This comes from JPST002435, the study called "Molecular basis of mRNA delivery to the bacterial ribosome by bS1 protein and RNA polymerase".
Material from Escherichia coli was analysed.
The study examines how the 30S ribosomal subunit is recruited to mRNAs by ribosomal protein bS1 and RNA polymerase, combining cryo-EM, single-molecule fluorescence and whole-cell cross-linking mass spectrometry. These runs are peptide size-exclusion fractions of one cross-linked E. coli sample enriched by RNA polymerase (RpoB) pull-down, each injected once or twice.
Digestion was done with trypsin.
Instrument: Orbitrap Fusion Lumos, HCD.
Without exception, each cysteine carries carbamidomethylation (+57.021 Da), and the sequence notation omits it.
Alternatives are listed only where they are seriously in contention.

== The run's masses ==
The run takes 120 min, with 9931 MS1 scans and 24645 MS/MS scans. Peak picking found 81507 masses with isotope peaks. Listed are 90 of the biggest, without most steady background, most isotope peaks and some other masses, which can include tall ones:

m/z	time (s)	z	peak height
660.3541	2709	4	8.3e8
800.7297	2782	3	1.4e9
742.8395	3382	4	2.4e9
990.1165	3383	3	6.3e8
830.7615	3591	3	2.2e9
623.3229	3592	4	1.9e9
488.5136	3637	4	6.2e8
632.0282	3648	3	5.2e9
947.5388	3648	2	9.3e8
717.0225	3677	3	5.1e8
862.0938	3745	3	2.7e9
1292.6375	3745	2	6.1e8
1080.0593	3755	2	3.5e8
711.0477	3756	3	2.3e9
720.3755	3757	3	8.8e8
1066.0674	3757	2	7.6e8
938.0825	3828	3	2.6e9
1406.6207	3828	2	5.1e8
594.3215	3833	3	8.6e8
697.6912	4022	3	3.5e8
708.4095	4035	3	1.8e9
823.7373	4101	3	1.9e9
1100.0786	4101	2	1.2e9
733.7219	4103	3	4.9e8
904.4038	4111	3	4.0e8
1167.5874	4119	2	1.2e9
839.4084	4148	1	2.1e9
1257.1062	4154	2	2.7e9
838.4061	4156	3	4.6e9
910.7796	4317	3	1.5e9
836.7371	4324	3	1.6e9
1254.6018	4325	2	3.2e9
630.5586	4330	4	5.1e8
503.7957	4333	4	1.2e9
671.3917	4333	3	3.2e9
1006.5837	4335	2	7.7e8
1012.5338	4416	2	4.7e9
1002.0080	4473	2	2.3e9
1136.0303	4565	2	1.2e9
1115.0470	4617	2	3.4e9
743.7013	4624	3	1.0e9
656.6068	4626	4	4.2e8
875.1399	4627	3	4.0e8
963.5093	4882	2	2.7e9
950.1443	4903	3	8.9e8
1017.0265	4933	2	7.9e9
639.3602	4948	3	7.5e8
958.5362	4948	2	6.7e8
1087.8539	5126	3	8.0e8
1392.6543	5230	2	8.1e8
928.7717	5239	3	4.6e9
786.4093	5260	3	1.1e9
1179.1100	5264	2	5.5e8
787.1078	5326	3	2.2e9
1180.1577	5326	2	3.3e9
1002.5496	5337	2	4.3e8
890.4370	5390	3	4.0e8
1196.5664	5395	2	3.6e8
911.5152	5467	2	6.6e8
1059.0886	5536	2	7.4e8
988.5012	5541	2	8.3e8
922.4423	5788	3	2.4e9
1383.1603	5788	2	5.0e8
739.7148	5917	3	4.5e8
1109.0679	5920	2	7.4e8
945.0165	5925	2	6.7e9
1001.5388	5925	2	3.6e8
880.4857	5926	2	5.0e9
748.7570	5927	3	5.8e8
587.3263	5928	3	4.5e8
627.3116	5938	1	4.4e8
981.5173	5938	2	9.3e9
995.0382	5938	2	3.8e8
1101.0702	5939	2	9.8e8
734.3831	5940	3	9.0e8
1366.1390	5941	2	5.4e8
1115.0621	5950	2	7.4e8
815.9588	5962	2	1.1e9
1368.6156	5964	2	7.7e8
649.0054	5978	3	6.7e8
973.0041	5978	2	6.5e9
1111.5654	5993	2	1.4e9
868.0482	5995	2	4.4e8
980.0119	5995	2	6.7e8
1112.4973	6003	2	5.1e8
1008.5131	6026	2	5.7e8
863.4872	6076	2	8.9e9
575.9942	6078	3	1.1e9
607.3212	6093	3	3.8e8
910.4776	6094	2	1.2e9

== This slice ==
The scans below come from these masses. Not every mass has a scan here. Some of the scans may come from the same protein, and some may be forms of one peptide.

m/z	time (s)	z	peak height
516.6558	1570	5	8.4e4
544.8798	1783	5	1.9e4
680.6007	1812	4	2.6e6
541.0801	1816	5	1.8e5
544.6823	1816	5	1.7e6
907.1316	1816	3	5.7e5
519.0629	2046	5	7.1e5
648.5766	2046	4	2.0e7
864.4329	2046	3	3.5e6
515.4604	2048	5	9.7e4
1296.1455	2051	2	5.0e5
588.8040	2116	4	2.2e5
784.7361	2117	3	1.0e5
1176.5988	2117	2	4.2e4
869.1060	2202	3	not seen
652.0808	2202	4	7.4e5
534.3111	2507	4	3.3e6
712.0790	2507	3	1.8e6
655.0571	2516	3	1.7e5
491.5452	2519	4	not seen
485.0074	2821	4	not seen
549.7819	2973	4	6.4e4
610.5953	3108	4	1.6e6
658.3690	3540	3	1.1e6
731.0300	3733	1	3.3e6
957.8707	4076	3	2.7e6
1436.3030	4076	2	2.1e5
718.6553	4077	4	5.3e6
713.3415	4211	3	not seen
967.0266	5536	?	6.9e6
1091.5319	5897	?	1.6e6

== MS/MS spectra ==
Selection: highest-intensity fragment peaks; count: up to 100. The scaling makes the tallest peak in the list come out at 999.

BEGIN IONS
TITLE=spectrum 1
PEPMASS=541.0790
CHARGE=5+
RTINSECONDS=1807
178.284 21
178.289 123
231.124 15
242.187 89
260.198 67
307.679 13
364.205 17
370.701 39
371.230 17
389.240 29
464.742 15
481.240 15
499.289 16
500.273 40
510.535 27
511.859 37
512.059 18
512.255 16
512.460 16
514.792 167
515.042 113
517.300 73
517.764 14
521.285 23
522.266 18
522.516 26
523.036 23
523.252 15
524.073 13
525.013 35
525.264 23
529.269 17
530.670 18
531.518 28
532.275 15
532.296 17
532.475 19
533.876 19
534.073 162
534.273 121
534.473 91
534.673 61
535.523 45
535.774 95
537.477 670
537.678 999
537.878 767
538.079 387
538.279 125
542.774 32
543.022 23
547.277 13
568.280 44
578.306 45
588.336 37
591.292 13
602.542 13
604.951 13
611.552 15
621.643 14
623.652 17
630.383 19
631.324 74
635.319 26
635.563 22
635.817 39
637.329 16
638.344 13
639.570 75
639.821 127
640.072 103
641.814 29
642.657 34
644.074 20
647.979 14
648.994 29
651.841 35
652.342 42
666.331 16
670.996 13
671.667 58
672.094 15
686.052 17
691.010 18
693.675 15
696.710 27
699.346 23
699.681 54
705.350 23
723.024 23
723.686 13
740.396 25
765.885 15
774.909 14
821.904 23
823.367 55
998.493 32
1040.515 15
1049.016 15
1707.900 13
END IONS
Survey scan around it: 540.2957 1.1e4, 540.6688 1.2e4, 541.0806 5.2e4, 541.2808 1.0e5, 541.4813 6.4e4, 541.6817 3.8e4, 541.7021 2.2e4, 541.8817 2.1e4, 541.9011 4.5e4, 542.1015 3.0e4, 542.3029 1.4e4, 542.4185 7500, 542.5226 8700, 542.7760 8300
Assignment: KHNLPHNSLNFVFHGGSGST[-18.0106]AQEIK (0.40); KHNLPHNSLNFVFHGGSGS[-18.0106]TAQEIK (0.30)
Fragment ions (first sequence):
| m/z | ion |
|---|---|
| 260.198 | y2 |
| 389.240 | y3 |
| 517.300 | y4 |
| 588.336 | y5 |
| 364.205 | b6(2+) |
| 464.742 | b8(2+) |
| 521.285 | b9(2+) |
| 578.306 | b10(2+) |
| 651.841 | b11(2+) |
| 774.909 | b13(2+) |
| 705.350 | b20(3+) |
| 242.187 | y2-18 |
| 371.230 | y3-18 |
| 499.289 | y4-18 |
| 500.273 | y4-17 |
| 740.396 | y7-18 |
| 370.701 | y7-18(2+) |
| 998.493 | y11-18 |
| 568.280 | y12-18(2+) |
| 641.814 | y13-18(2+) |
| 821.904 | y16-18(2+) |
| 1049.016 | b20-17(2+) |
| 537.477 | parent-18(5+) |
| 537.678 | parent-17(5+) |
| 537.878 | parent-17(5+) iso1 |
| 538.079 | parent-17(5+) iso2 |
| 538.279 | parent-17(5+) iso3 |
| 652.342 | b11(2+) iso1 |

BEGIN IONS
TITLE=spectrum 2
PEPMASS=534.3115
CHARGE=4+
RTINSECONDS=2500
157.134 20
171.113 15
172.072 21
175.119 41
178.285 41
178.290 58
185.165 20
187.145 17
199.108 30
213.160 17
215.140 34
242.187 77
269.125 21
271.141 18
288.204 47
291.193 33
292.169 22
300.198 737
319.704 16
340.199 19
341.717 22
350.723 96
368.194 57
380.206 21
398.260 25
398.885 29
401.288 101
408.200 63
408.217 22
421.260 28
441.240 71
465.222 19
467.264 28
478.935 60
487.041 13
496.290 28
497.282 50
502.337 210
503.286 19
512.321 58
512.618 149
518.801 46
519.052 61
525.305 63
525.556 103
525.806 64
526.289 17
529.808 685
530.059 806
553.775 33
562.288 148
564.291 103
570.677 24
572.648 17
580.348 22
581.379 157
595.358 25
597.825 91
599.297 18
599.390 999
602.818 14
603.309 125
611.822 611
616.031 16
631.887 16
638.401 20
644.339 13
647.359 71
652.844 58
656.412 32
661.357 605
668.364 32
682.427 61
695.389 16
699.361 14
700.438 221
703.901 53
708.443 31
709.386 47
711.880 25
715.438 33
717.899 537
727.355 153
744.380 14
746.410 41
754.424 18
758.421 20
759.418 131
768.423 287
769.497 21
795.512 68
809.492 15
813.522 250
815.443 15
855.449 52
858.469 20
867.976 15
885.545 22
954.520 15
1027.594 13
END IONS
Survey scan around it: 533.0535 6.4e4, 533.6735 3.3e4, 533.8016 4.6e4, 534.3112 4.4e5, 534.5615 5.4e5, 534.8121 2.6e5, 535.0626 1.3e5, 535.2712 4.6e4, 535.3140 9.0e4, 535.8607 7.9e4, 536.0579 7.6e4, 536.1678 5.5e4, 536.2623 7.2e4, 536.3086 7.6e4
Assignment: GNVHGVYKPGNVVLTPTILR (0.99)
Fragment ions:
| m/z | ion |
|---|---|
| 175.119 | y1 |
| 288.204 | y2 |
| 401.288 | y3 |
| 502.337 | y4 |
| 599.390 | y5 |
| 300.198 | y5(2+) |
| 700.438 | y6 |
| 350.723 | y6(2+) |
| 813.522 | y7 |
| 172.072 | b2 |
| 271.141 | b3 |
| 408.200 | b4 |
| 465.222 | b5 |
| 564.291 | b6 |
| 727.355 | b7 |
| 855.449 | b8 |
| 562.288 | b11(2+) |
| 611.822 | b12(2+) |
| 408.217 | b12(3+) |
| 661.357 | b13(2+) |
| 441.240 | b13(3+) |
| 717.899 | b14(2+) |
| 478.935 | b14(3+) |
| 768.423 | b15(2+) |
| 512.618 | b15(3+) |
| 581.379 | y5-18 |
| 291.193 | y5-18(2+) |
| 682.427 | y6-18 |
| 341.717 | y6-18(2+) |
| 795.512 | y7-18 |
| 398.260 | y7-18(2+) |
| 553.775 | b11-17(2+) |
| 602.818 | b12-18(2+) |
| 603.309 | b12-17(2+) |
| 652.844 | b13-17(2+) |
| 709.386 | b14-17(2+) |
| 759.418 | b15-18(2+) |
| 858.469 | b17-18(2+) |
| 380.206 | a4 |
| 699.361 | a7 |
| 529.808 | parent-18(4+) |
| 530.059 | parent-17(4+) |
| 171.113 | int TP-28 |
| 185.165 | int VL-28 |
| 187.145 | int LT-28 |
| 199.108 | int TP |
| 213.160 | int VL |
| 215.140 | int LT |
| 269.125 | int PGN |
| 368.194 | int PGNV |
| 467.264 | int PGNVV |
| 580.348 | int PGNVVL |

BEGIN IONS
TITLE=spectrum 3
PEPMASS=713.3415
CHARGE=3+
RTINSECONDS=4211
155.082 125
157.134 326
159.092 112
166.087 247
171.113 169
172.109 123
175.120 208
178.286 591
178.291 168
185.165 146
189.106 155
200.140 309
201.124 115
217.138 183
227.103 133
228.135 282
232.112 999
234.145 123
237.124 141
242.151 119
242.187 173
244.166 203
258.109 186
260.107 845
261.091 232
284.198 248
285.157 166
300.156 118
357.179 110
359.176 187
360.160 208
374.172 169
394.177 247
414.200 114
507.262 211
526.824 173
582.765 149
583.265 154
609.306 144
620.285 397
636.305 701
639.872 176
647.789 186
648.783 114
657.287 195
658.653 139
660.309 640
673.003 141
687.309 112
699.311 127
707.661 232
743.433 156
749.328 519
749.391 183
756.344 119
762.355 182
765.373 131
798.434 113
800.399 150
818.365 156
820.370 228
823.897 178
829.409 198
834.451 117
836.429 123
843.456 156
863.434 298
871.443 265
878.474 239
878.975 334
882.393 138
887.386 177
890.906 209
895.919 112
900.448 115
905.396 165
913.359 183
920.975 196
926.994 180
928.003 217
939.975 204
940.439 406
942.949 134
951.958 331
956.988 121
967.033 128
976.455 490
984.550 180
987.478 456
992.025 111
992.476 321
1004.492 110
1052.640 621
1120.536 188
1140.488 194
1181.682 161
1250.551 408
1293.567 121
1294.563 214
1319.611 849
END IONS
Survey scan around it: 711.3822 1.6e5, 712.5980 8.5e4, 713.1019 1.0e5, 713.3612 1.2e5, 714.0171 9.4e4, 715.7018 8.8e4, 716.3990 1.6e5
Assignment: MIDLSEESLQENIEICSK (0.90)
Fragment ions:
| m/z | ion |
|---|---|
| 234.145 | y2 |
| 394.177 | y3 |
| 507.262 | y4 |
| 636.305 | y5 |
| 749.391 | y6 |
| 863.434 | y7 |
| 992.476 | y8 |
| 1120.536 | y9 |
| 360.160 | b3 |
| 818.365 | b7 |
| 905.396 | b8 |
| 887.386 | b8-18 |
| 217.138 | a2 |
| 707.661 | parent-17(3+) |

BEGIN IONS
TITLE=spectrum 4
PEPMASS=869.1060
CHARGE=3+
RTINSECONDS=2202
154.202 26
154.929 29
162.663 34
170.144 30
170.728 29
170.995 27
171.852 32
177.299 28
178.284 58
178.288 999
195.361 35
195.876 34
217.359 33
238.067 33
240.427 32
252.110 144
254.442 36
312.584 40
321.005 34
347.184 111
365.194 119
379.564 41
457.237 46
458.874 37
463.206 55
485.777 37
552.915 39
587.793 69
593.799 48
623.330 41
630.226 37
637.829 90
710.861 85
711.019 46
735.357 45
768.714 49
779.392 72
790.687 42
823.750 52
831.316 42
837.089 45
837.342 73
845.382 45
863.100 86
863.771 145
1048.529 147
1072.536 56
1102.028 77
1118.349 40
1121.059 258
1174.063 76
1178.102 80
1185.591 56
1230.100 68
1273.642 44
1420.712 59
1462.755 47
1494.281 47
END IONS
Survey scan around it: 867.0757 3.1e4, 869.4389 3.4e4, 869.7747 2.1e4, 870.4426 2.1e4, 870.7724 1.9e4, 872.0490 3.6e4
Assignment: HNLPHNSLNFVFHGGSGSTAQE[+14.0157]IK (0.35)
Fragment ions:
| m/z | ion |
|---|---|
| 1048.529 | y11 |
| 1185.591 | y12 |
| 1072.536 | y20(2+) |
| 1121.059 | y21(2+) |
| 252.110 | b2 |
| 365.194 | b3 |
| 457.237 | b8(2+) |
| 587.793 | b10(2+) |
| 1273.642 | b11 |
| 1420.712 | b12 |
| 710.861 | b12(2+) |
| 779.392 | b13(2+) |
| 1102.028 | b21(2+) |
| 1230.100 | b23(2+) |
| 347.184 | b3-18 |
| 863.100 | parent-18(3+) |

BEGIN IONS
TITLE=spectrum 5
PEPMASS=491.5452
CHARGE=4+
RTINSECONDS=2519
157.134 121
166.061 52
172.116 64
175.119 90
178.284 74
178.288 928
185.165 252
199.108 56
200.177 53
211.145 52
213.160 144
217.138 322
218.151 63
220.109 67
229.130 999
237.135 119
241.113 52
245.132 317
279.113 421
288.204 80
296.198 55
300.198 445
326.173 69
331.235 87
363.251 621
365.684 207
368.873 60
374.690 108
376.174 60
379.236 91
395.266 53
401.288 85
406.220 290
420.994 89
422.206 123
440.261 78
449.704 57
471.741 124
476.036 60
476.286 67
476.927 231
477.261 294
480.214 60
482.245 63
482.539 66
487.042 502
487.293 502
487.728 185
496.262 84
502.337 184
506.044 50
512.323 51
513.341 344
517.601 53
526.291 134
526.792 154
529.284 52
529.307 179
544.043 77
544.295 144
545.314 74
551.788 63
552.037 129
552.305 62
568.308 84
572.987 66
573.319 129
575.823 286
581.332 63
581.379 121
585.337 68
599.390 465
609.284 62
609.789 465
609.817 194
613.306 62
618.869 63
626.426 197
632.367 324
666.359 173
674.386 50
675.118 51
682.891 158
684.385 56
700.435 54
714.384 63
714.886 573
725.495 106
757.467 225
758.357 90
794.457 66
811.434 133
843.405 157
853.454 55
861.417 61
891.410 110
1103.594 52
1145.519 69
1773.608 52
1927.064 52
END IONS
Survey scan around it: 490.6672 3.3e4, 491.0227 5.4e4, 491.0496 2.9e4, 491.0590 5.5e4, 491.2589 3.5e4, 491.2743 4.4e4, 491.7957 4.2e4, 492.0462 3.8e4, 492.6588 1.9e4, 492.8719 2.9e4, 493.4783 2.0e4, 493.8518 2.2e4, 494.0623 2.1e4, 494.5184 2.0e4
Relative to scan 2, the neutral mass is about 171.07 Da lighter. Recurring here: that scan's y1, y2, y3, y4, y5, y5(2+) and y6. Shifted by that mass, divided by the ion's charge: that scan's b4 to 237.135 (b2 here), b8 to 684.385 (b6 here), b12(2+) to 526.291 (b10(2+) here), b13(2+) to 575.823 (b11(2+) here), b14(2+) to 632.367 (b12(2+) here).
Assignment: VHGVYKPGNVVLTPTILR (0.99)
Fragment ions:
| m/z | ion |
|---|---|
| 175.119 | y1 |
| 288.204 | y2 |
| 401.288 | y3 |
| 502.337 | y4 |
| 599.390 | y5 |
| 300.198 | y5(2+) |
| 700.435 | y6 |
| 237.135 | b2 |
| 684.385 | b6 |
| 526.291 | b10(2+) |
| 575.823 | b11(2+) |
| 632.367 | b12(2+) |
| 682.891 | b13(2+) |
| 581.379 | y5-18 |
| 487.042 | parent-18(4+) |
| 487.293 | parent-17(4+) |
| 526.792 | b10(2+) iso1 |

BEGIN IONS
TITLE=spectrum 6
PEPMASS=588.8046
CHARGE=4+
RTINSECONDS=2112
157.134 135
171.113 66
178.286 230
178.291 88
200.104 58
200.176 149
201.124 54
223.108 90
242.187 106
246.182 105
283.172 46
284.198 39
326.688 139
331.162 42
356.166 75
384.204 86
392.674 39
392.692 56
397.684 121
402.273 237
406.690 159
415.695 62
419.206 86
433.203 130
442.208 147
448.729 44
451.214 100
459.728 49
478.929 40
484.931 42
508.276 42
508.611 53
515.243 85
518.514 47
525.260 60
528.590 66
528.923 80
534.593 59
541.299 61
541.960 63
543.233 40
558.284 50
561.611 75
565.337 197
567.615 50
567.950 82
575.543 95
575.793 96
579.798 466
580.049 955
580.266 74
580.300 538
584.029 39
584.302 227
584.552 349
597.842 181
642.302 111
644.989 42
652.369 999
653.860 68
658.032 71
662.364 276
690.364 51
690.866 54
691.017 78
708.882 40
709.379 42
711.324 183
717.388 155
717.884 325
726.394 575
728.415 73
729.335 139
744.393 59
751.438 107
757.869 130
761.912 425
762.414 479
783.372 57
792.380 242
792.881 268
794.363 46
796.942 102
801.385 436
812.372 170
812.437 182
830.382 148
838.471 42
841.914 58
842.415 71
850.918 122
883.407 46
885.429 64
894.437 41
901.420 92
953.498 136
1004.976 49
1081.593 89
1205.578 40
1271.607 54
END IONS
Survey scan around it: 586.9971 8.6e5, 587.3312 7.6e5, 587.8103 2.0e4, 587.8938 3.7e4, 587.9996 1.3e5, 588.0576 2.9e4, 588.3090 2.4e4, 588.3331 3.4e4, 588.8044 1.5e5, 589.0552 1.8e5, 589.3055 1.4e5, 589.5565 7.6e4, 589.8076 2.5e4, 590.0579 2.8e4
Assignment: VFHGGSGSTAQEIKDSVSYGVVK (0.99)
Fragment ions:
| m/z | ion |
|---|---|
| 246.182 | y2 |
| 402.273 | y4 |
| 565.337 | y5 |
| 283.172 | y5(2+) |
| 652.369 | y6 |
| 326.688 | y6(2+) |
| 751.438 | y7 |
| 838.471 | y8 |
| 953.498 | y9 |
| 1081.593 | y10 |
| 541.299 | y10(2+) |
| 597.842 | y11(2+) |
| 662.364 | y12(2+) |
| 726.394 | y13(2+) |
| 761.912 | y14(2+) |
| 508.276 | y14(3+) |
| 812.437 | y15(2+) |
| 541.960 | y15(3+) |
| 384.204 | b3 |
| 642.302 | b7 |
| 729.335 | b8 |
| 830.382 | b9 |
| 415.695 | b9(2+) |
| 901.420 | b10 |
| 451.214 | b10(2+) |
| 515.243 | b11(2+) |
| 1271.607 | b13 |
| 757.869 | b15(2+) |
| 801.385 | b16(2+) |
| 534.593 | b16(3+) |
| 850.918 | b17(2+) |
| 567.615 | b17(3+) |
| 894.437 | b18(2+) |
| 717.388 | y13-18(2+) |
| 717.884 | y13-17(2+) |
| 711.324 | b8-18 |
| 356.166 | b8-18(2+) |
| 812.372 | b9-18 |
| 406.690 | b9-18(2+) |
| 883.407 | b10-18 |
| 442.208 | b10-18(2+) |
| 792.380 | b16-18(2+) |
| 841.914 | b17-18(2+) |
| 885.429 | b18-18(2+) |
| 584.302 | parent-18(4+) |
| 584.552 | parent-17(4+) |
| 200.104 | int AQ |
| 242.187 | int IK |
| 331.162 | int KDS |
| 508.611 | y14(3+) iso1 |
| 567.950 | b17(3+) iso1 |
| 762.414 | y14(2+) iso1 |
| 792.881 | b16-18(2+) iso1 |
| 842.415 | b17-18(2+) iso1 |

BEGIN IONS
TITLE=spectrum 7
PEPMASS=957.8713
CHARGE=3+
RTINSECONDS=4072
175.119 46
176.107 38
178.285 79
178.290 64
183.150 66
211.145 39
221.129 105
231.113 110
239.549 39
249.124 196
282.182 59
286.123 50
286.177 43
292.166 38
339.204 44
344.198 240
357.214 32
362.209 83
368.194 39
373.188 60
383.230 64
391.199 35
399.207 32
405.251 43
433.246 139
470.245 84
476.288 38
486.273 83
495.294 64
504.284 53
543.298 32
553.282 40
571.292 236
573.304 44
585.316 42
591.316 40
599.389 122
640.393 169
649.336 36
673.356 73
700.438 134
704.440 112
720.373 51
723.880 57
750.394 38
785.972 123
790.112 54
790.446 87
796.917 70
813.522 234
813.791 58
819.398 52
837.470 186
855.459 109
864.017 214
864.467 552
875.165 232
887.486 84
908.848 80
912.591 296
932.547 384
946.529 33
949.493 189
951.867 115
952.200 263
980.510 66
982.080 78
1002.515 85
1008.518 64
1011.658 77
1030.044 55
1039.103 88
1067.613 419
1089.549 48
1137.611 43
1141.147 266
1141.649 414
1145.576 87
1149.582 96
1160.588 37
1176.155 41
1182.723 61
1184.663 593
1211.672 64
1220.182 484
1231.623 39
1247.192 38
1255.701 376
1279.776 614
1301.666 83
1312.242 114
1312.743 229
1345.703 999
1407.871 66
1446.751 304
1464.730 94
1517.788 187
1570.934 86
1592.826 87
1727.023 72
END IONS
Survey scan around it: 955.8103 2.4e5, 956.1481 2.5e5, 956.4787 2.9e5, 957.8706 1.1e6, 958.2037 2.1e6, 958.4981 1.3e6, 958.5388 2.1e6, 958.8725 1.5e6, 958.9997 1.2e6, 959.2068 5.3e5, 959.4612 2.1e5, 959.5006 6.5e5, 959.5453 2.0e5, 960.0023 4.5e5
Compared with scan 2, the neutral mass is about 737.38 Da heavier. The peaks in common include that scan's y1, y5, y6 and y7. Shifted by that mass: scan 2's b3 to 1008.518 (b10 here), b4 to 1145.576 (b11 here), b6 to 1301.666 (b13 here), b7 to 1464.730 (b14 here), b8 to 1592.826 (b15 here).
Assignment: FTIAASFGNVHGVYKPGNVVLTPTILR (0.99)
Fragment ions:
| m/z | ion |
|---|---|
| 175.119 | y1 |
| 599.389 | y5 |
| 700.438 | y6 |
| 813.522 | y7 |
| 912.591 | y8 |
| 1011.658 | y9 |
| 1182.723 | y11 |
| 1279.776 | y12 |
| 640.393 | y12(2+) |
| 1407.871 | y13 |
| 704.440 | y13(2+) |
| 1570.934 | y14 |
| 785.972 | y14(2+) |
| 1727.023 | y16 |
| 864.017 | y16(2+) |
| 932.547 | y17(2+) |
| 982.080 | y18(2+) |
| 1039.103 | y19(2+) |
| 1067.613 | y20(2+) |
| 1141.147 | y21(2+) |
| 1184.663 | y22(2+) |
| 1220.182 | y23(2+) |
| 1255.701 | y24(2+) |
| 837.470 | y24(3+) |
| 1312.242 | y25(2+) |
| 875.165 | y25(3+) |
| 908.848 | y26(3+) |
| 249.124 | b2 |
| 362.209 | b3 |
| 433.246 | b4 |
| 504.284 | b5 |
| 591.316 | b6 |
| 1008.518 | b10 |
| 1145.576 | b11 |
| 1301.666 | b13 |
| 1464.730 | b14 |
| 1592.826 | b15 |
| 796.917 | b15(2+) |
| 980.510 | b19(2+) |
| 1030.044 | b20(2+) |
| 1176.155 | y22-17(2+) |
| 1211.672 | y23-17(2+) |
| 1247.192 | y24-17(2+) |
| 231.113 | b2-18 |
| 344.198 | b3-18 |
| 486.273 | b5-18 |
| 573.304 | b6-18 |
| 720.373 | b7-18 |
| 221.129 | a2 |
| 405.251 | a4 |
| 476.288 | a5 |
| 951.867 | parent-18(3+) |
| 952.200 | parent-17(3+) |
| 286.177 | int TIA |
| 292.166 | int YK |
| 357.214 | int TIAA |
| 368.194 | int PGNV |
| 1141.649 | y21(2+) iso1 |
| 1312.743 | y25(2+) iso1 |

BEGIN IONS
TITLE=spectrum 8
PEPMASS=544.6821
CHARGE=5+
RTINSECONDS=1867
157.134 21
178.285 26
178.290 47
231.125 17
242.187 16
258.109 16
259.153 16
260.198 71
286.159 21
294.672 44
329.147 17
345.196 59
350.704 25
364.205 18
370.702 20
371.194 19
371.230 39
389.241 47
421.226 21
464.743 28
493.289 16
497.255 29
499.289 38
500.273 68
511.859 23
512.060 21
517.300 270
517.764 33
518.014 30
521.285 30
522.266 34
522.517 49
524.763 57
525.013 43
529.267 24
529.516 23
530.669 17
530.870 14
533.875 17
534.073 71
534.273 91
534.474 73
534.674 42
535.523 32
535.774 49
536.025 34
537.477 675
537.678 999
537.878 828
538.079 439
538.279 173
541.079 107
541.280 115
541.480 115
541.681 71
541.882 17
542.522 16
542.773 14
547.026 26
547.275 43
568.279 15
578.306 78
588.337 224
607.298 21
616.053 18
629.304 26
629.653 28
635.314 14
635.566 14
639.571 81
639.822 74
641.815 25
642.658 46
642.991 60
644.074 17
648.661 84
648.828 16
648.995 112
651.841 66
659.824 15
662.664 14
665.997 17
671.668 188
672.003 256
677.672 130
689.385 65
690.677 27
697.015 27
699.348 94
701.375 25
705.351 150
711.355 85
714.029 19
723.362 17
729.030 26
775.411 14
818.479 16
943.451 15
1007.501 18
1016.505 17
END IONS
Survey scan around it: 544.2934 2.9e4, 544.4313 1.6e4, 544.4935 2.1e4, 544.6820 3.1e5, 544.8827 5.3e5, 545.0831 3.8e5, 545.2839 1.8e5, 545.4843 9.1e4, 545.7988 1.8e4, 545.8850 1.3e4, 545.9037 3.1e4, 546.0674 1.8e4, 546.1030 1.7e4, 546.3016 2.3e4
Assignment: KHNLPHNSLNFVFHGGSGSTAQEIK (0.99)
Fragment ions:
| m/z | ion |
|---|---|
| 260.198 | y2 |
| 389.241 | y3 |
| 517.300 | y4 |
| 259.153 | y4(2+) |
| 588.337 | y5 |
| 294.672 | y5(2+) |
| 689.385 | y6 |
| 345.196 | y6(2+) |
| 517.764 | y11(2+) |
| 659.824 | y13(2+) |
| 522.266 | y15(3+) |
| 493.289 | b4 |
| 364.205 | b6(2+) |
| 421.226 | b7(2+) |
| 464.743 | b8(2+) |
| 521.285 | b9(2+) |
| 578.306 | b10(2+) |
| 651.841 | b11(2+) |
| 701.375 | b12(2+) |
| 629.653 | b17(3+) |
| 648.661 | b18(3+) |
| 677.672 | b19(3+) |
| 711.355 | b20(3+) |
| 242.187 | y2-18 |
| 371.230 | y3-18 |
| 499.289 | y4-18 |
| 500.273 | y4-17 |
| 286.159 | y5-17(2+) |
| 1016.505 | y11-18 |
| 541.079 | parent-18(5+) |
| 541.280 | parent-17(5+) |
| 329.147 | int AQE |
| 371.194 | int QEI |
| 541.480 | parent-17(5+) iso1 |
| 541.681 | parent-17(5+) iso2 |
| 541.882 | parent-17(5+) iso3 |
| 648.995 | b18(3+) iso1 |

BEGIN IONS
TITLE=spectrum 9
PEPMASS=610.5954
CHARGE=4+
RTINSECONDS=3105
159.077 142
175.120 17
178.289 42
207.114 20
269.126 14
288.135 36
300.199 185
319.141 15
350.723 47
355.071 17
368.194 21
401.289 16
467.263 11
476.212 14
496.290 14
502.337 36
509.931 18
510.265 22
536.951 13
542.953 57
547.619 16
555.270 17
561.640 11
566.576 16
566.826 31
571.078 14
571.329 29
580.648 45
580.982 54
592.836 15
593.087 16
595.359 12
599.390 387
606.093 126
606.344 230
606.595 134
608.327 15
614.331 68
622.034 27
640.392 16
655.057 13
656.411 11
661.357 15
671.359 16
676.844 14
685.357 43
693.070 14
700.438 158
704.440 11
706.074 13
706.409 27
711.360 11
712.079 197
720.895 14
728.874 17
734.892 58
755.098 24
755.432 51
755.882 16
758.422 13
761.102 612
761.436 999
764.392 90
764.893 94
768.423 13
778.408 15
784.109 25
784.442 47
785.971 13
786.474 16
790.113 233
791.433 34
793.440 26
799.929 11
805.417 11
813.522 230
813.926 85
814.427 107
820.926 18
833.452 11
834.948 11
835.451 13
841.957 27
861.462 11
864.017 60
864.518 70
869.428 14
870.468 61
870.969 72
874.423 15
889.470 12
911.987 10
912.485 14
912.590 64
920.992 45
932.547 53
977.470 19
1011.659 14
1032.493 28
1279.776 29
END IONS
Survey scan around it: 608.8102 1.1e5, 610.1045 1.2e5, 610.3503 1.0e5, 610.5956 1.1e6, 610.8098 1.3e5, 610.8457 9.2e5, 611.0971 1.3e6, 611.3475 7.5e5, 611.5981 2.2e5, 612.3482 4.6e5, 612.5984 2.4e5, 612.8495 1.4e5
Relative to scan 2, this peptide measures about 305.14 Da heavier. Shared peaks include that scan's y1, y3, y4, y5, y5(2+), y6, y6(2+) and y7. Moved by the same mass, divided by the ion's charge: that scan's b6 to 869.428 (b9 here), b7 to 1032.493 (b10 here), b12(2+) to 764.392 (b15(2+) here), b12(3+) to 509.931 (b15(3+) here), b13(2+) to 813.926 (b16(2+) here).
Assignment: ASFGNVHGVYKPGNVVLTPTILR (0.99)
Fragment ions:
| m/z | ion |
|---|---|
| 175.120 | y1 |
| 401.289 | y3 |
| 502.337 | y4 |
| 599.390 | y5 |
| 300.199 | y5(2+) |
| 700.438 | y6 |
| 350.723 | y6(2+) |
| 813.522 | y7 |
| 912.590 | y8 |
| 1011.659 | y9 |
| 1279.776 | y12 |
| 640.392 | y12(2+) |
| 704.440 | y13(2+) |
| 785.971 | y14(2+) |
| 864.017 | y16(2+) |
| 932.547 | y17(2+) |
| 622.034 | y17(3+) |
| 655.057 | y18(3+) |
| 693.070 | y19(3+) |
| 712.079 | y20(3+) |
| 761.102 | y21(3+) |
| 571.078 | y21(4+) |
| 790.113 | y22(3+) |
| 592.836 | y22(4+) |
| 159.077 | b2 |
| 869.428 | b9 |
| 1032.493 | b10 |
| 764.392 | b15(2+) |
| 509.931 | b15(3+) |
| 813.926 | b16(2+) |
| 542.953 | b16(3+) |
| 870.468 | b17(2+) |
| 580.648 | b17(3+) |
| 920.992 | b18(2+) |
| 614.331 | b18(3+) |
| 288.135 | b3-18 |
| 755.882 | b15-17(2+) |
| 805.417 | b16-17(2+) |
| 861.462 | b17-18(2+) |
| 911.987 | b18-18(2+) |
| 912.485 | b18-17(2+) |
| 606.093 | parent-18(4+) |
| 606.344 | parent-17(4+) |
| 269.126 | int PGN |
| 319.141 | int FGN |
| 368.194 | int PGNV |
| 467.263 | int PGNVV |
| 510.265 | b15(3+) iso1 |
| 571.329 | y21(4+) iso1 |
| 580.982 | b17(3+) iso1 |
| 593.087 | y22(4+) iso1 |
| 606.595 | parent-17(4+) iso1 |
| 761.436 | y21(3+) iso1 |
| 764.893 | b15(2+) iso1 |
| 786.474 | y14(2+) iso1 |
| 814.427 | b16(2+) iso1 |
| 864.518 | y16(2+) iso1 |
| 870.969 | b17(2+) iso1 |

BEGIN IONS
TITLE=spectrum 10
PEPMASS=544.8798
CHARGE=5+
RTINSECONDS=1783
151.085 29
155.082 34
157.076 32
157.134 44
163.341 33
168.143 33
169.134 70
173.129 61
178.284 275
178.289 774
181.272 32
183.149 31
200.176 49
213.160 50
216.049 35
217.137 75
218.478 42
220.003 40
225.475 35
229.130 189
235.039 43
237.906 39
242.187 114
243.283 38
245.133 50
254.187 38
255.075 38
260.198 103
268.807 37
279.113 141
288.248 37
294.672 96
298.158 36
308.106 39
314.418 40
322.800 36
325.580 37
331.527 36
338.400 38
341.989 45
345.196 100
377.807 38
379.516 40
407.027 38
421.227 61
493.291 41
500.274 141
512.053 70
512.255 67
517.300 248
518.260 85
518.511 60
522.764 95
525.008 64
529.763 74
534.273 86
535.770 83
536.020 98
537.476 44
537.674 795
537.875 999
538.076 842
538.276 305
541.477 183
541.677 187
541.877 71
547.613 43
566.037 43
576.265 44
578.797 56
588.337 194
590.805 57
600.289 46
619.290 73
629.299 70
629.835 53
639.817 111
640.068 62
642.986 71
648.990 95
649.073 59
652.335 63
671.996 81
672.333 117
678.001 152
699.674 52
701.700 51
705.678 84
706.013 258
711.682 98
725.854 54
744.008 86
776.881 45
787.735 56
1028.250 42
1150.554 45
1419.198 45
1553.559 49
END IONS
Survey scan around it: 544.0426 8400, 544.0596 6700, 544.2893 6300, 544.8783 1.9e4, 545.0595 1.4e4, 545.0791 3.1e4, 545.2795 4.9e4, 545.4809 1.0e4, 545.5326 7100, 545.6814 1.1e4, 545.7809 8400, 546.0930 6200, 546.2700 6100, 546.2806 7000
Relative to scan 8, the neutral mass is about 0.99 Da heavier. Shared peaks include that scan's b4, b7(2+), y2, y4, y5, y5(2+) and y6(2+). Moved by the same mass, divided by the ion's charge: that scan's b10(2+) to 578.797, b11(2+) to 652.335, b18(3+) to 648.990, b19(3+) to 678.001, b20(3+) to 711.682.
Assignment: KHNLPHNSLN[+0.9840]FVFHGGSGSTAQEIK (0.70); KHNLPHN[+0.9840]SLNFVFHGGSGSTAQEIK (0.10)
Fragment ions (first sequence):
| m/z | ion |
|---|---|
| 260.198 | y2 |
| 517.300 | y4 |
| 588.337 | y5 |
| 294.672 | y5(2+) |
| 345.196 | y6(2+) |
| 493.291 | b4 |
| 421.227 | b7(2+) |
| 578.797 | b10(2+) |
| 652.335 | b11(2+) |
| 648.990 | b18(3+) |
| 678.001 | b19(3+) |
| 711.682 | b20(3+) |
| 242.187 | y2-18 |
| 500.274 | y4-17 |
| 541.477 | parent-17(5+) |
| 541.677 | parent-17(5+) iso1 |
| 541.877 | parent-17(5+) iso2 |

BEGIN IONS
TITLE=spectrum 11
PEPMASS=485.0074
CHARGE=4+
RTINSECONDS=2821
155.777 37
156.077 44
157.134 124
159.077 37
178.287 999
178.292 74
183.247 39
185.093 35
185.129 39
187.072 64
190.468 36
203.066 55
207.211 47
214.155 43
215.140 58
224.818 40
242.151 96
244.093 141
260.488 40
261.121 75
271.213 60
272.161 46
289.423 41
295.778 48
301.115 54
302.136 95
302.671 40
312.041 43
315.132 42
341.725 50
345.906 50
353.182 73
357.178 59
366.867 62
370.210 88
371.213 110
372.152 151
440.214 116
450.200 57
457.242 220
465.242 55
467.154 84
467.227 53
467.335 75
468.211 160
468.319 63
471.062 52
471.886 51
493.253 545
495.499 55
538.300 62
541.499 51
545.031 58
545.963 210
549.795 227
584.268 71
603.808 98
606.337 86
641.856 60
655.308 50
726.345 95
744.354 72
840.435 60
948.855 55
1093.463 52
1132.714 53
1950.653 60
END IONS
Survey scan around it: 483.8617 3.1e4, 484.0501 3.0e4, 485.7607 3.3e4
Assignment: SDVPQGAAILGAISGAHHVH (0.90)
Fragment ions:
| m/z | ion |
|---|---|
| 156.077 | y1 |
| 744.354 | y7 |
| 493.253 | y10(2+) |
| 549.795 | y11(2+) |
| 366.867 | y11(3+) |
| 606.337 | y12(2+) |
| 641.856 | y13(2+) |
| 545.963 | y17(3+) |
| 203.066 | b2 |
| 302.136 | b3 |
| 584.268 | b6 |
| 655.308 | b7 |
| 726.345 | b8 |
| 242.151 | int LGA |
| 272.161 | int AIS |
| 440.214 | int DVPQ |
| 538.300 | int PQGAAI |

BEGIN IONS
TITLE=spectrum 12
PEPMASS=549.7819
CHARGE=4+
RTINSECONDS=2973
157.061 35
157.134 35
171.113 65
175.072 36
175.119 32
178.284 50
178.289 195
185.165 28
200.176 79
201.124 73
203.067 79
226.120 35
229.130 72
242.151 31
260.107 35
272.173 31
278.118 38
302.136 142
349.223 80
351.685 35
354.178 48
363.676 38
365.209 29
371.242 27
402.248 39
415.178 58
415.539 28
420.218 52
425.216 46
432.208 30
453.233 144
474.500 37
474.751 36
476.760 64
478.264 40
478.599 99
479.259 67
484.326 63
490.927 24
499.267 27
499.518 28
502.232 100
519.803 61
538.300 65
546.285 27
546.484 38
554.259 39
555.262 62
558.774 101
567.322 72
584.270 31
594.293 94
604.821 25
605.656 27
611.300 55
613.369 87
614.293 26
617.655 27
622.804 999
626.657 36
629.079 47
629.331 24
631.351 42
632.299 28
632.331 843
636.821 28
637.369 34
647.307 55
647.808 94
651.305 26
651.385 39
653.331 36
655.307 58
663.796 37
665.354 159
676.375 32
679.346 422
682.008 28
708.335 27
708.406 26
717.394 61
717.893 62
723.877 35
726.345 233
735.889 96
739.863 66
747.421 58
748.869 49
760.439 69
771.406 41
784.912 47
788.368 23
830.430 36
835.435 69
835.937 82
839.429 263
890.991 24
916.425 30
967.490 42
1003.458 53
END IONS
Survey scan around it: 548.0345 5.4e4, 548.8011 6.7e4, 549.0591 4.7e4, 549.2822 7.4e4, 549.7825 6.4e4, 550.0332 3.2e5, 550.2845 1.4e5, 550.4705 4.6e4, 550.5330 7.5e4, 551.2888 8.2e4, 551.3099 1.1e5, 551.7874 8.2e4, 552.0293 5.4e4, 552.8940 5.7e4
Relative to scan 11, the neutral mass is about 259.10 Da heavier. Shared peaks include that scan's b2, b3, b6, b7 and b8. Moved by the same mass, divided by the ion's charge: that scan's y1 to 415.178 (y3 here), y7 to 1003.458 (y9 here), y10(2+) to 622.804 (y12(2+) here), y11(2+) to 679.346 (y13(2+) here), y11(3+) to 453.233 (y13(3+) here).
Assignment: SDVPQGAAILGAISGAHHVHQM (0.99)
Fragment ions:
| m/z | ion |
|---|---|
| 278.118 | y2 |
| 415.178 | y3 |
| 651.305 | y5 |
| 788.368 | y6 |
| 916.425 | y8 |
| 1003.458 | y9 |
| 502.232 | y9(2+) |
| 558.774 | y10(2+) |
| 594.293 | y11(2+) |
| 622.804 | y12(2+) |
| 415.539 | y12(3+) |
| 679.346 | y13(2+) |
| 453.233 | y13(3+) |
| 735.889 | y14(2+) |
| 490.927 | y14(3+) |
| 771.406 | y15(2+) |
| 835.435 | y17(2+) |
| 632.331 | y19(3+) |
| 474.500 | y19(4+) |
| 665.354 | y20(3+) |
| 499.267 | y20(4+) |
| 203.067 | b2 |
| 302.136 | b3 |
| 584.270 | b6 |
| 655.307 | b7 |
| 726.345 | b8 |
| 839.429 | b9 |
| 260.107 | y2-18 |
| 614.293 | y12-17(2+) |
| 708.335 | b8-18 |
| 175.072 | a2 |
| 171.113 | int LG |
| 201.124 | int IS |
| 226.120 | int PQ |
| 242.151 | int LGA |
| 354.178 | int PQGA |
| 425.216 | int PQGAA |
| 538.300 | int PQGAAI |
| 474.751 | y19(4+) iso1 |
| 499.518 | y20(4+) iso1 |
| 835.937 | y17(2+) iso1 |

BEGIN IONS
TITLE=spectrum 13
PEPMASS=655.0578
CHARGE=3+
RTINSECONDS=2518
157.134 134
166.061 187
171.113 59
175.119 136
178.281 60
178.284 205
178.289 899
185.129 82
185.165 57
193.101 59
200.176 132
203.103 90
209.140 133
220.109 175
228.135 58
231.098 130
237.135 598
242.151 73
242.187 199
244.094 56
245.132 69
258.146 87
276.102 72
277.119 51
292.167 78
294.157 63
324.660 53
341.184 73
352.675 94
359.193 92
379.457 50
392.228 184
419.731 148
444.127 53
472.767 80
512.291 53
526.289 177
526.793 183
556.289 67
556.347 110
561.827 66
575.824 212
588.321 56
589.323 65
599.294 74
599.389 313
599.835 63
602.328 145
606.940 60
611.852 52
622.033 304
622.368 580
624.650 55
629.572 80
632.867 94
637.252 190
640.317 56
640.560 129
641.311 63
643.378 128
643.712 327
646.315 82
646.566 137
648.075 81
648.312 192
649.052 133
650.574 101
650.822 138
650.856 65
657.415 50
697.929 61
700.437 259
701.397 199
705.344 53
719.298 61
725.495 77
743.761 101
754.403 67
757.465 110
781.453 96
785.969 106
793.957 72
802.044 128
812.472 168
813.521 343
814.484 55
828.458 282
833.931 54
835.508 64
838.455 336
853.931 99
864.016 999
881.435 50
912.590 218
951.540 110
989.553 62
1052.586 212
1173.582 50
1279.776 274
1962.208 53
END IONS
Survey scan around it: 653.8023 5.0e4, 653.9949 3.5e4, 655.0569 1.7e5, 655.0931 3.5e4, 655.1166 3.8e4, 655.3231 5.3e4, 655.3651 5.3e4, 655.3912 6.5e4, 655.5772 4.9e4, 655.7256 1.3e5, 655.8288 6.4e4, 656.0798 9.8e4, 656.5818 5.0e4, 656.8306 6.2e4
The same neutral mass as scan 5, at another charge and at about the same time. The peaks in common include that scan's b2, b10(2+), b11(2+), y1, y5 and y6.
Assignment: VHGVYKPGNVVLTPTILR (0.99)
Fragment ions:
| m/z | ion |
|---|---|
| 175.119 | y1 |
| 599.389 | y5 |
| 700.437 | y6 |
| 813.521 | y7 |
| 912.590 | y8 |
| 1279.776 | y12 |
| 785.969 | y14(2+) |
| 835.508 | y15(2+) |
| 864.016 | y16(2+) |
| 622.033 | y17(3+) |
| 237.135 | b2 |
| 294.157 | b3 |
| 556.289 | b5 |
| 838.455 | b8 |
| 419.731 | b8(2+) |
| 526.289 | b10(2+) |
| 575.824 | b11(2+) |
| 209.140 | a2 |
| 649.052 | parent-18(3+) |
| 526.793 | b10(2+) iso1 |
| 622.368 | y17(3+) iso1 |

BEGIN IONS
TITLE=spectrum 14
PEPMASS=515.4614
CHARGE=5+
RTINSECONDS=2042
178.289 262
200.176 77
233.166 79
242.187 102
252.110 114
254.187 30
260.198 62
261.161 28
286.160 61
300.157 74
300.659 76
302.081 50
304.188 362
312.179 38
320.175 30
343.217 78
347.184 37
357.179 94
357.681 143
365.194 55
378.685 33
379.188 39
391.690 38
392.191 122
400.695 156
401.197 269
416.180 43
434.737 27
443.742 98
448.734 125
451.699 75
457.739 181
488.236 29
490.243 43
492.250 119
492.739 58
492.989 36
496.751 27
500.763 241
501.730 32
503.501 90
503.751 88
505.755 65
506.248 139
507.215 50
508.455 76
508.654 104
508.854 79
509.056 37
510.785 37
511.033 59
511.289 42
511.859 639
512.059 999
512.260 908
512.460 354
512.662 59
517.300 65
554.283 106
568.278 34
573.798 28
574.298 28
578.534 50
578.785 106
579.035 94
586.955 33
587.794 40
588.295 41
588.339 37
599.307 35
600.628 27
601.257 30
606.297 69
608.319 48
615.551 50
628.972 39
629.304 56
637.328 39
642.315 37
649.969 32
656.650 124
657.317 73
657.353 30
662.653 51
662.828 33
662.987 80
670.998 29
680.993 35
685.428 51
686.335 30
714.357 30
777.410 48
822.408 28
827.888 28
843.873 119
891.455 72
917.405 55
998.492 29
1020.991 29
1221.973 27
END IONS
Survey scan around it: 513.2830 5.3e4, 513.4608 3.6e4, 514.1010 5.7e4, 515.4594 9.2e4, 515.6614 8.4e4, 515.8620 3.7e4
Assignment: HNLPHNSLNFVFHGGSGST[-18.0106]AQEIK (0.30); HNLPHNSLNFVFHGGSGS[-18.0106]TAQEIK (0.25); HNLPHNSLNFVFHGGS[-18.0106]GSTAQEIK (0.20)
Fragment ions (first sequence):
| m/z | ion |
|---|---|
| 260.198 | y2 |
| 517.300 | y4 |
| 588.339 | y5 |
| 252.110 | b2 |
| 365.194 | b3 |
| 599.307 | b5 |
| 300.157 | b5(2+) |
| 357.179 | b6(2+) |
| 400.695 | b7(2+) |
| 587.794 | b10(2+) |
| 637.328 | b11(2+) |
| 586.955 | b16(3+) |
| 662.653 | b19(3+) |
| 686.335 | b20(3+) |
| 242.187 | y2-18 |
| 286.160 | y5-17(2+) |
| 998.492 | y11-18 |
| 568.278 | y12-18(2+) |
| 347.184 | b3-18 |
| 391.690 | b7-18(2+) |
| 578.785 | b10-18(2+) |
| 511.859 | parent-18(5+) |
| 512.059 | parent-17(5+) |
| 512.260 | parent-17(5+) iso1 |
| 512.460 | parent-17(5+) iso2 |
| 512.662 | parent-17(5+) iso3 |
| 588.295 | b10(2+) iso1 |
| 662.987 | b19(3+) iso1 |

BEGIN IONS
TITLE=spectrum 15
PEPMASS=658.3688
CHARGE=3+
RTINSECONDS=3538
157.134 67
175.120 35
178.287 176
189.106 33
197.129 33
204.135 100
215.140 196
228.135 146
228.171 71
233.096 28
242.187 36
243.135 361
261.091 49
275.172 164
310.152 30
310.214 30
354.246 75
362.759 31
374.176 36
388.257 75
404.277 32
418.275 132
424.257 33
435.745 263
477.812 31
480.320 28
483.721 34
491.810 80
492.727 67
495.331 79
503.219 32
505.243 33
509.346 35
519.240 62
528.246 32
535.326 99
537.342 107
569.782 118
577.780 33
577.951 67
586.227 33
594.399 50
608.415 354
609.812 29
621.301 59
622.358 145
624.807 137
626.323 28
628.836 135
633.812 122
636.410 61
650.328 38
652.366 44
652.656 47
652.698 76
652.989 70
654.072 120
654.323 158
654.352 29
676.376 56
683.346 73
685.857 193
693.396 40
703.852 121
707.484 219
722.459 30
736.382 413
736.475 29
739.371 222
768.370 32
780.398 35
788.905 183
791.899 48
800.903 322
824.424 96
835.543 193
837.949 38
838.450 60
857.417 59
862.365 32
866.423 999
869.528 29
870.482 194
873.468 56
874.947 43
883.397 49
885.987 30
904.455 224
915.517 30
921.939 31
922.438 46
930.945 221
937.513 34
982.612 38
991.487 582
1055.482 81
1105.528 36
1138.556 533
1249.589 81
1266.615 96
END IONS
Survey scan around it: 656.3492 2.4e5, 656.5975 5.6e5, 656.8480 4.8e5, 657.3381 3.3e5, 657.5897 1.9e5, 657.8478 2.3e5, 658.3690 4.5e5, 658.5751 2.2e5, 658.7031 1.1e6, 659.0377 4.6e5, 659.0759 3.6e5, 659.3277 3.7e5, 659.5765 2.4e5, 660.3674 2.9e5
Assignment: VKAPVIVQFSN[-17.0265]GGASFIAGK (0.70)
Fragment ions:
| m/z | ion |
|---|---|
| 204.135 | y2 |
| 275.172 | y3 |
| 388.257 | y4 |
| 535.326 | y5 |
| 622.358 | y6 |
| 693.396 | y7 |
| 904.455 | y10 |
| 991.487 | y11 |
| 1138.556 | y12 |
| 569.782 | y12(2+) |
| 1266.615 | y13 |
| 633.812 | y13(2+) |
| 683.346 | y14(2+) |
| 837.949 | y17(2+) |
| 873.468 | y18(2+) |
| 937.513 | y19(2+) |
| 228.171 | b2 |
| 495.331 | b5 |
| 608.415 | b6 |
| 707.484 | b7 |
| 354.246 | b7(2+) |
| 835.543 | b8 |
| 418.275 | b8(2+) |
| 982.612 | b9 |
| 491.810 | b9(2+) |
| 676.376 | b14(2+) |
| 1249.589 | y13-17 |
| 624.807 | y13-18(2+) |
| 652.366 | parent-18(3+) |
| 652.698 | parent-17(3+) |
| 310.214 | int PVI |
| 537.342 | int PVIVQ |
| 838.450 | y17(2+) iso1 |

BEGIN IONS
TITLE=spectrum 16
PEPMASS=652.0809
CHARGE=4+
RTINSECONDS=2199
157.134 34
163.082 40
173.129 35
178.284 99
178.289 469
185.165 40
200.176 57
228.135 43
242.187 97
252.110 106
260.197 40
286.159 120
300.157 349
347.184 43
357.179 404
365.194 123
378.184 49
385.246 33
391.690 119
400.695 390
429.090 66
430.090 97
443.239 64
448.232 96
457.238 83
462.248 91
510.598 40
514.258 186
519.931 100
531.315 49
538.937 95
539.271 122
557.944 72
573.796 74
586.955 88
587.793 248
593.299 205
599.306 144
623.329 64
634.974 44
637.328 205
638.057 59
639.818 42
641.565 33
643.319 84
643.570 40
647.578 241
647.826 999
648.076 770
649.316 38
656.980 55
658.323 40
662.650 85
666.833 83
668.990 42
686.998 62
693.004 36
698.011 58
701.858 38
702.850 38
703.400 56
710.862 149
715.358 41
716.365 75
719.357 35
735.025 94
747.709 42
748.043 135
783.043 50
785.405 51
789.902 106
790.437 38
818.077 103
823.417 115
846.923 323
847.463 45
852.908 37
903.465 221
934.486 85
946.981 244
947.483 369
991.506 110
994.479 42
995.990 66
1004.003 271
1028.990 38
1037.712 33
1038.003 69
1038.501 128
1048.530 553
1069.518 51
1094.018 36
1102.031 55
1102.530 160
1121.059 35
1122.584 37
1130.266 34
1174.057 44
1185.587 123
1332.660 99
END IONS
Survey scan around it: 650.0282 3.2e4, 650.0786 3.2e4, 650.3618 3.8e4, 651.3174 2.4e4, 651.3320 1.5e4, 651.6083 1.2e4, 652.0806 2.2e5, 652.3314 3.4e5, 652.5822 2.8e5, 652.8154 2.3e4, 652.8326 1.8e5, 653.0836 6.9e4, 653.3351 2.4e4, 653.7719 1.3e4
Assignment: HNLPHNSLNFVFHGGSGSTAQE[+14.0157]IK (0.90)
Fragment ions:
| m/z | ion |
|---|---|
| 260.197 | y2 |
| 531.315 | y4 |
| 703.400 | y6 |
| 790.437 | y7 |
| 847.463 | y8 |
| 934.486 | y9 |
| 991.506 | y10 |
| 1048.530 | y11 |
| 1185.587 | y12 |
| 593.299 | y12(2+) |
| 1332.660 | y13 |
| 666.833 | y13(2+) |
| 716.365 | y14(2+) |
| 789.902 | y15(2+) |
| 846.923 | y16(2+) |
| 903.465 | y17(2+) |
| 946.981 | y18(2+) |
| 1004.003 | y19(2+) |
| 715.358 | y20(3+) |
| 1121.059 | y21(2+) |
| 747.709 | y21(3+) |
| 785.405 | y22(3+) |
| 823.417 | y23(3+) |
| 252.110 | b2 |
| 365.194 | b3 |
| 462.248 | b4 |
| 599.306 | b5 |
| 300.157 | b5(2+) |
| 357.179 | b6(2+) |
| 400.695 | b7(2+) |
| 457.238 | b8(2+) |
| 514.258 | b9(2+) |
| 587.793 | b10(2+) |
| 637.328 | b11(2+) |
| 710.862 | b12(2+) |
| 519.931 | b13(3+) |
| 538.937 | b14(3+) |
| 557.944 | b15(3+) |
| 586.955 | b16(3+) |
| 634.974 | b18(3+) |
| 1038.003 | b20(2+) |
| 1102.031 | b21(2+) |
| 735.025 | b21(3+) |
| 242.187 | y2-18 |
| 385.246 | y3-18 |
| 658.323 | y13-17(2+) |
| 347.184 | b3-18 |
| 391.690 | b7-18(2+) |
| 448.232 | b8-18(2+) |
| 701.858 | b12-18(2+) |
| 1028.990 | b20-18(2+) |
| 647.578 | parent-18(4+) |
| 647.826 | parent-17(4+) |
| 228.135 | int NL |
| 539.271 | b14(3+) iso1 |
| 648.076 | parent-17(4+) iso1 |
| 947.483 | y18(2+) iso1 |
| 1038.501 | b20(2+) iso1 |

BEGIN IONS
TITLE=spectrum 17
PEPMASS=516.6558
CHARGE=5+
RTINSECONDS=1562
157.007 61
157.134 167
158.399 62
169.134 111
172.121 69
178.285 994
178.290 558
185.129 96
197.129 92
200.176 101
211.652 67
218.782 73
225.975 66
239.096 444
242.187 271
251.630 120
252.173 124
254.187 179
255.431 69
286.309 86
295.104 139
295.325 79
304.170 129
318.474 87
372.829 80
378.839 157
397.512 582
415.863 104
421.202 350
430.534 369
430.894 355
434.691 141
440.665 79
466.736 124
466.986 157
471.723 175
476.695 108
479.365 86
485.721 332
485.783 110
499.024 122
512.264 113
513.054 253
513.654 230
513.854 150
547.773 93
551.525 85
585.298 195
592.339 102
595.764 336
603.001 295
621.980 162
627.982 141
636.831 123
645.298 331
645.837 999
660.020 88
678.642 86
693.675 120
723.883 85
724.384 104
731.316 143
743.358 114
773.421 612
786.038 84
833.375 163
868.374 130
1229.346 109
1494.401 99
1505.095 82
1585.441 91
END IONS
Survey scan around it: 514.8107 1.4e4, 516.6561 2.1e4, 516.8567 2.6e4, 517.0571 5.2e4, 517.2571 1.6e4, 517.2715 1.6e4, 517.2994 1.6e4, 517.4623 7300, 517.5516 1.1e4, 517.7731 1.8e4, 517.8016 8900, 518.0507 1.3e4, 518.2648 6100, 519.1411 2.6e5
Assignment: HVHQMAEHYGVPVILHTDHCAK (0.90)
Fragment ions:
| m/z | ion |
|---|---|
| 731.316 | y6 |
| 868.374 | y7 |
| 434.691 | y7(2+) |
| 547.773 | y9(2+) |
| 645.837 | y11(2+) |
| 430.894 | y11(3+) |
| 723.883 | y13(2+) |
| 251.630 | b4(2+) |
| 833.375 | b7 |
| 485.721 | b8(2+) |
| 595.764 | b10(2+) |
| 397.512 | b10(3+) |
| 645.298 | b11(2+) |
| 430.534 | b11(3+) |
| 743.358 | b13(2+) |
| 636.831 | y11-18(2+) |
| 513.054 | parent-18(5+) |
| 724.384 | y13(2+) iso1 |

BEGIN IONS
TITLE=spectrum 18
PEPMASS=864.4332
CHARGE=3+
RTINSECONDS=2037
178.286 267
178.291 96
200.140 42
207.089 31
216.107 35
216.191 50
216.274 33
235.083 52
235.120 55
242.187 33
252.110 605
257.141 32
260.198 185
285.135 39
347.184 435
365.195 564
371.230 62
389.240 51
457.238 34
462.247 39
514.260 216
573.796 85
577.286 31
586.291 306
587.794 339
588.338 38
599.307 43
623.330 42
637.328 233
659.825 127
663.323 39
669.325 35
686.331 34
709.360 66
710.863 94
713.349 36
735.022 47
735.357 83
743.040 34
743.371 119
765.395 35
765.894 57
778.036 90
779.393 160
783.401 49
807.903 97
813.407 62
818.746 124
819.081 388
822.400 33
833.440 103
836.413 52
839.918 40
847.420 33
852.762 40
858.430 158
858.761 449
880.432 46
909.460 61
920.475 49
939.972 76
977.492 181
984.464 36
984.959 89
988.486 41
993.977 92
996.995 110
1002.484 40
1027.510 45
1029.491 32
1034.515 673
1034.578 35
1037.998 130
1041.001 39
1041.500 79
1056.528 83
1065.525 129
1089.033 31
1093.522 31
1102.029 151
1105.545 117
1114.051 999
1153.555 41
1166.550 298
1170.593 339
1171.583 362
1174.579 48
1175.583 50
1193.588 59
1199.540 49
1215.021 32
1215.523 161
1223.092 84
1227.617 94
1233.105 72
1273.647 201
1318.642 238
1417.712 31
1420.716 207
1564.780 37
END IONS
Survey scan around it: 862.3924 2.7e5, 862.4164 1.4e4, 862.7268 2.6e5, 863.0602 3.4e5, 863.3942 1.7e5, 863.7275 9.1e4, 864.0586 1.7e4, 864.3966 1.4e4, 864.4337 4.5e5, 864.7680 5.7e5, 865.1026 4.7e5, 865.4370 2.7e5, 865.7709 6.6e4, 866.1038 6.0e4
Relative to scan 16, this peptide measures about 14.02 Da lighter. The peaks in common include that scan's b8(2+), b9(2+), b10(2+), b11(2+), b12(2+), b20(2+), b21(2+) and y2. Moved by the same mass: that scan's y8 to 833.440, y9 to 920.475, y10 to 977.492, y11 to 1034.515, y12 to 1171.583.
Assignment: HNLPHNSLNFVFHGGSGSTAQEIK (0.99)
Fragment ions:
| m/z | ion |
|---|---|
| 260.198 | y2 |
| 389.240 | y3 |
| 588.338 | y5 |
| 833.440 | y8 |
| 920.475 | y9 |
| 977.492 | y10 |
| 1034.515 | y11 |
| 1171.583 | y12 |
| 586.291 | y12(2+) |
| 1318.642 | y13 |
| 659.825 | y13(2+) |
| 1417.712 | y14 |
| 709.360 | y14(2+) |
| 1564.780 | y15 |
| 839.918 | y16(2+) |
| 939.972 | y18(2+) |
| 996.995 | y19(2+) |
| 1065.525 | y20(2+) |
| 1114.051 | y21(2+) |
| 743.040 | y21(3+) |
| 1170.593 | y22(2+) |
| 1227.617 | y23(2+) |
| 818.746 | y23(3+) |
| 252.110 | b2 |
| 365.195 | b3 |
| 462.247 | b4 |
| 599.307 | b5 |
| 713.349 | b6 |
| 457.238 | b8(2+) |
| 1027.510 | b9 |
| 514.260 | b9(2+) |
| 1174.579 | b10 |
| 587.794 | b10(2+) |
| 1273.647 | b11 |
| 637.328 | b11(2+) |
| 1420.716 | b12 |
| 710.863 | b12(2+) |
| 779.393 | b13(2+) |
| 807.903 | b14(2+) |
| 836.413 | b15(2+) |
| 1002.484 | b19(2+) |
| 1037.998 | b20(2+) |
| 1102.029 | b21(2+) |
| 1166.550 | b22(2+) |
| 1223.092 | b23(2+) |
| 242.187 | y2-18 |
| 371.230 | y3-18 |
| 1153.555 | y12-18 |
| 577.286 | y12-18(2+) |
| 988.486 | y19-17(2+) |
| 1056.528 | y20-18(2+) |
| 1105.545 | y21-17(2+) |
| 235.083 | b2-17 |
| 347.184 | b3-18 |
| 993.977 | b19-17(2+) |
| 1029.491 | b20-17(2+) |
| 1093.522 | b21-17(2+) |
| 858.430 | parent-18(3+) |
| 858.761 | parent-17(3+) |
| 235.120 | int PH |
| 257.141 | int FH-28 |
| 285.135 | int FH |
| 663.323 | int PHNSLN |
| 1175.583 | b10 iso1 |

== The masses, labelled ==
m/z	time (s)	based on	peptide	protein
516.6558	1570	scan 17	HVHQMAEHYGVPVILHTDHCAK	fbaA
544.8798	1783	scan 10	KHNLPHNSLN[+0.9840]FVFHGGSGSTAQEIK (uncertain)	fbaA, if the peptide is right
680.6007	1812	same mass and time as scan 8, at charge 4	KHNLPHNSLNFVFHGGSGSTAQEIK	fbaA
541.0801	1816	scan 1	KHNLPHNSLNFVFHGGSGST[-18.0106]AQEIK (only a guess)	fbaA, if the peptide is right
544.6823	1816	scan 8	KHNLPHNSLNFVFHGGSGSTAQEIK	fbaA
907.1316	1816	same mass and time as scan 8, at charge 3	KHNLPHNSLNFVFHGGSGSTAQEIK	fbaA
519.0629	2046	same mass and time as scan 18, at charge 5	HNLPHNSLNFVFHGGSGSTAQEIK	fbaA
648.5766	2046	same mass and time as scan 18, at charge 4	HNLPHNSLNFVFHGGSGSTAQEIK	fbaA
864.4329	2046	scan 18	HNLPHNSLNFVFHGGSGSTAQEIK	fbaA
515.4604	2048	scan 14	HNLPHNSLNFVFHGGSGST[-18.0106]AQEIK (only a guess)	fbaA, if the peptide is right
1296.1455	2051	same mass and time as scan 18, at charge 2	HNLPHNSLNFVFHGGSGSTAQEIK	fbaA
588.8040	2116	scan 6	VFHGGSGSTAQEIKDSVSYGVVK	fbaA
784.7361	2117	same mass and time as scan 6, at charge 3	VFHGGSGSTAQEIKDSVSYGVVK	fbaA
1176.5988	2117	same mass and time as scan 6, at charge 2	VFHGGSGSTAQEIKDSVSYGVVK	fbaA
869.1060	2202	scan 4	HNLPHNSLNFVFHGGSGSTAQE[+14.0157]IK (only a guess)	fbaA, if the peptide is right
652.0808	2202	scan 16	HNLPHNSLNFVFHGGSGSTAQE[+14.0157]IK	fbaA
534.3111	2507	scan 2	GNVHGVYKPGNVVLTPTILR	fbaA
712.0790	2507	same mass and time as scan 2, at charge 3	GNVHGVYKPGNVVLTPTILR	fbaA
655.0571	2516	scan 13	VHGVYKPGNVVLTPTILR	fbaA
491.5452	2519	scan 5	VHGVYKPGNVVLTPTILR	fbaA
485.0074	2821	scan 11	SDVPQGAAILGAISGAHHVH	fbaA
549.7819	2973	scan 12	SDVPQGAAILGAISGAHHVHQM	fbaA
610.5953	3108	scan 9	ASFGNVHGVYKPGNVVLTPTILR	fbaA
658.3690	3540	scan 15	VKAPVIVQFSN[-17.0265]GGASFIAGK (uncertain)	fbaA, if the peptide is right
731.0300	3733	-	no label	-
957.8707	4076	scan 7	FTIAASFGNVHGVYKPGNVVLTPTILR	fbaA
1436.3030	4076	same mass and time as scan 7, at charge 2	FTIAASFGNVHGVYKPGNVVLTPTILR	fbaA
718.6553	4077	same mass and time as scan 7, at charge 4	FTIAASFGNVHGVYKPGNVVLTPTILR	fbaA
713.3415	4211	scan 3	MIDLSEESLQENIEICSK	fbaA
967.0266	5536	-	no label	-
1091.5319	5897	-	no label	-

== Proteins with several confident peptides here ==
- Scans 2, 3, 5, 6, 7, 8, 9, 11, 12, 13, 16, 17 and 18: 11 peptides of Fructose-bisphosphate aldolase class 2 (fbaA, P0AB72). These scans cover residues 76-114, 143-160, 217-243 and 252-285 of its 359 residues. Scans 1, 4, 10, 14 and 15 may belong here too.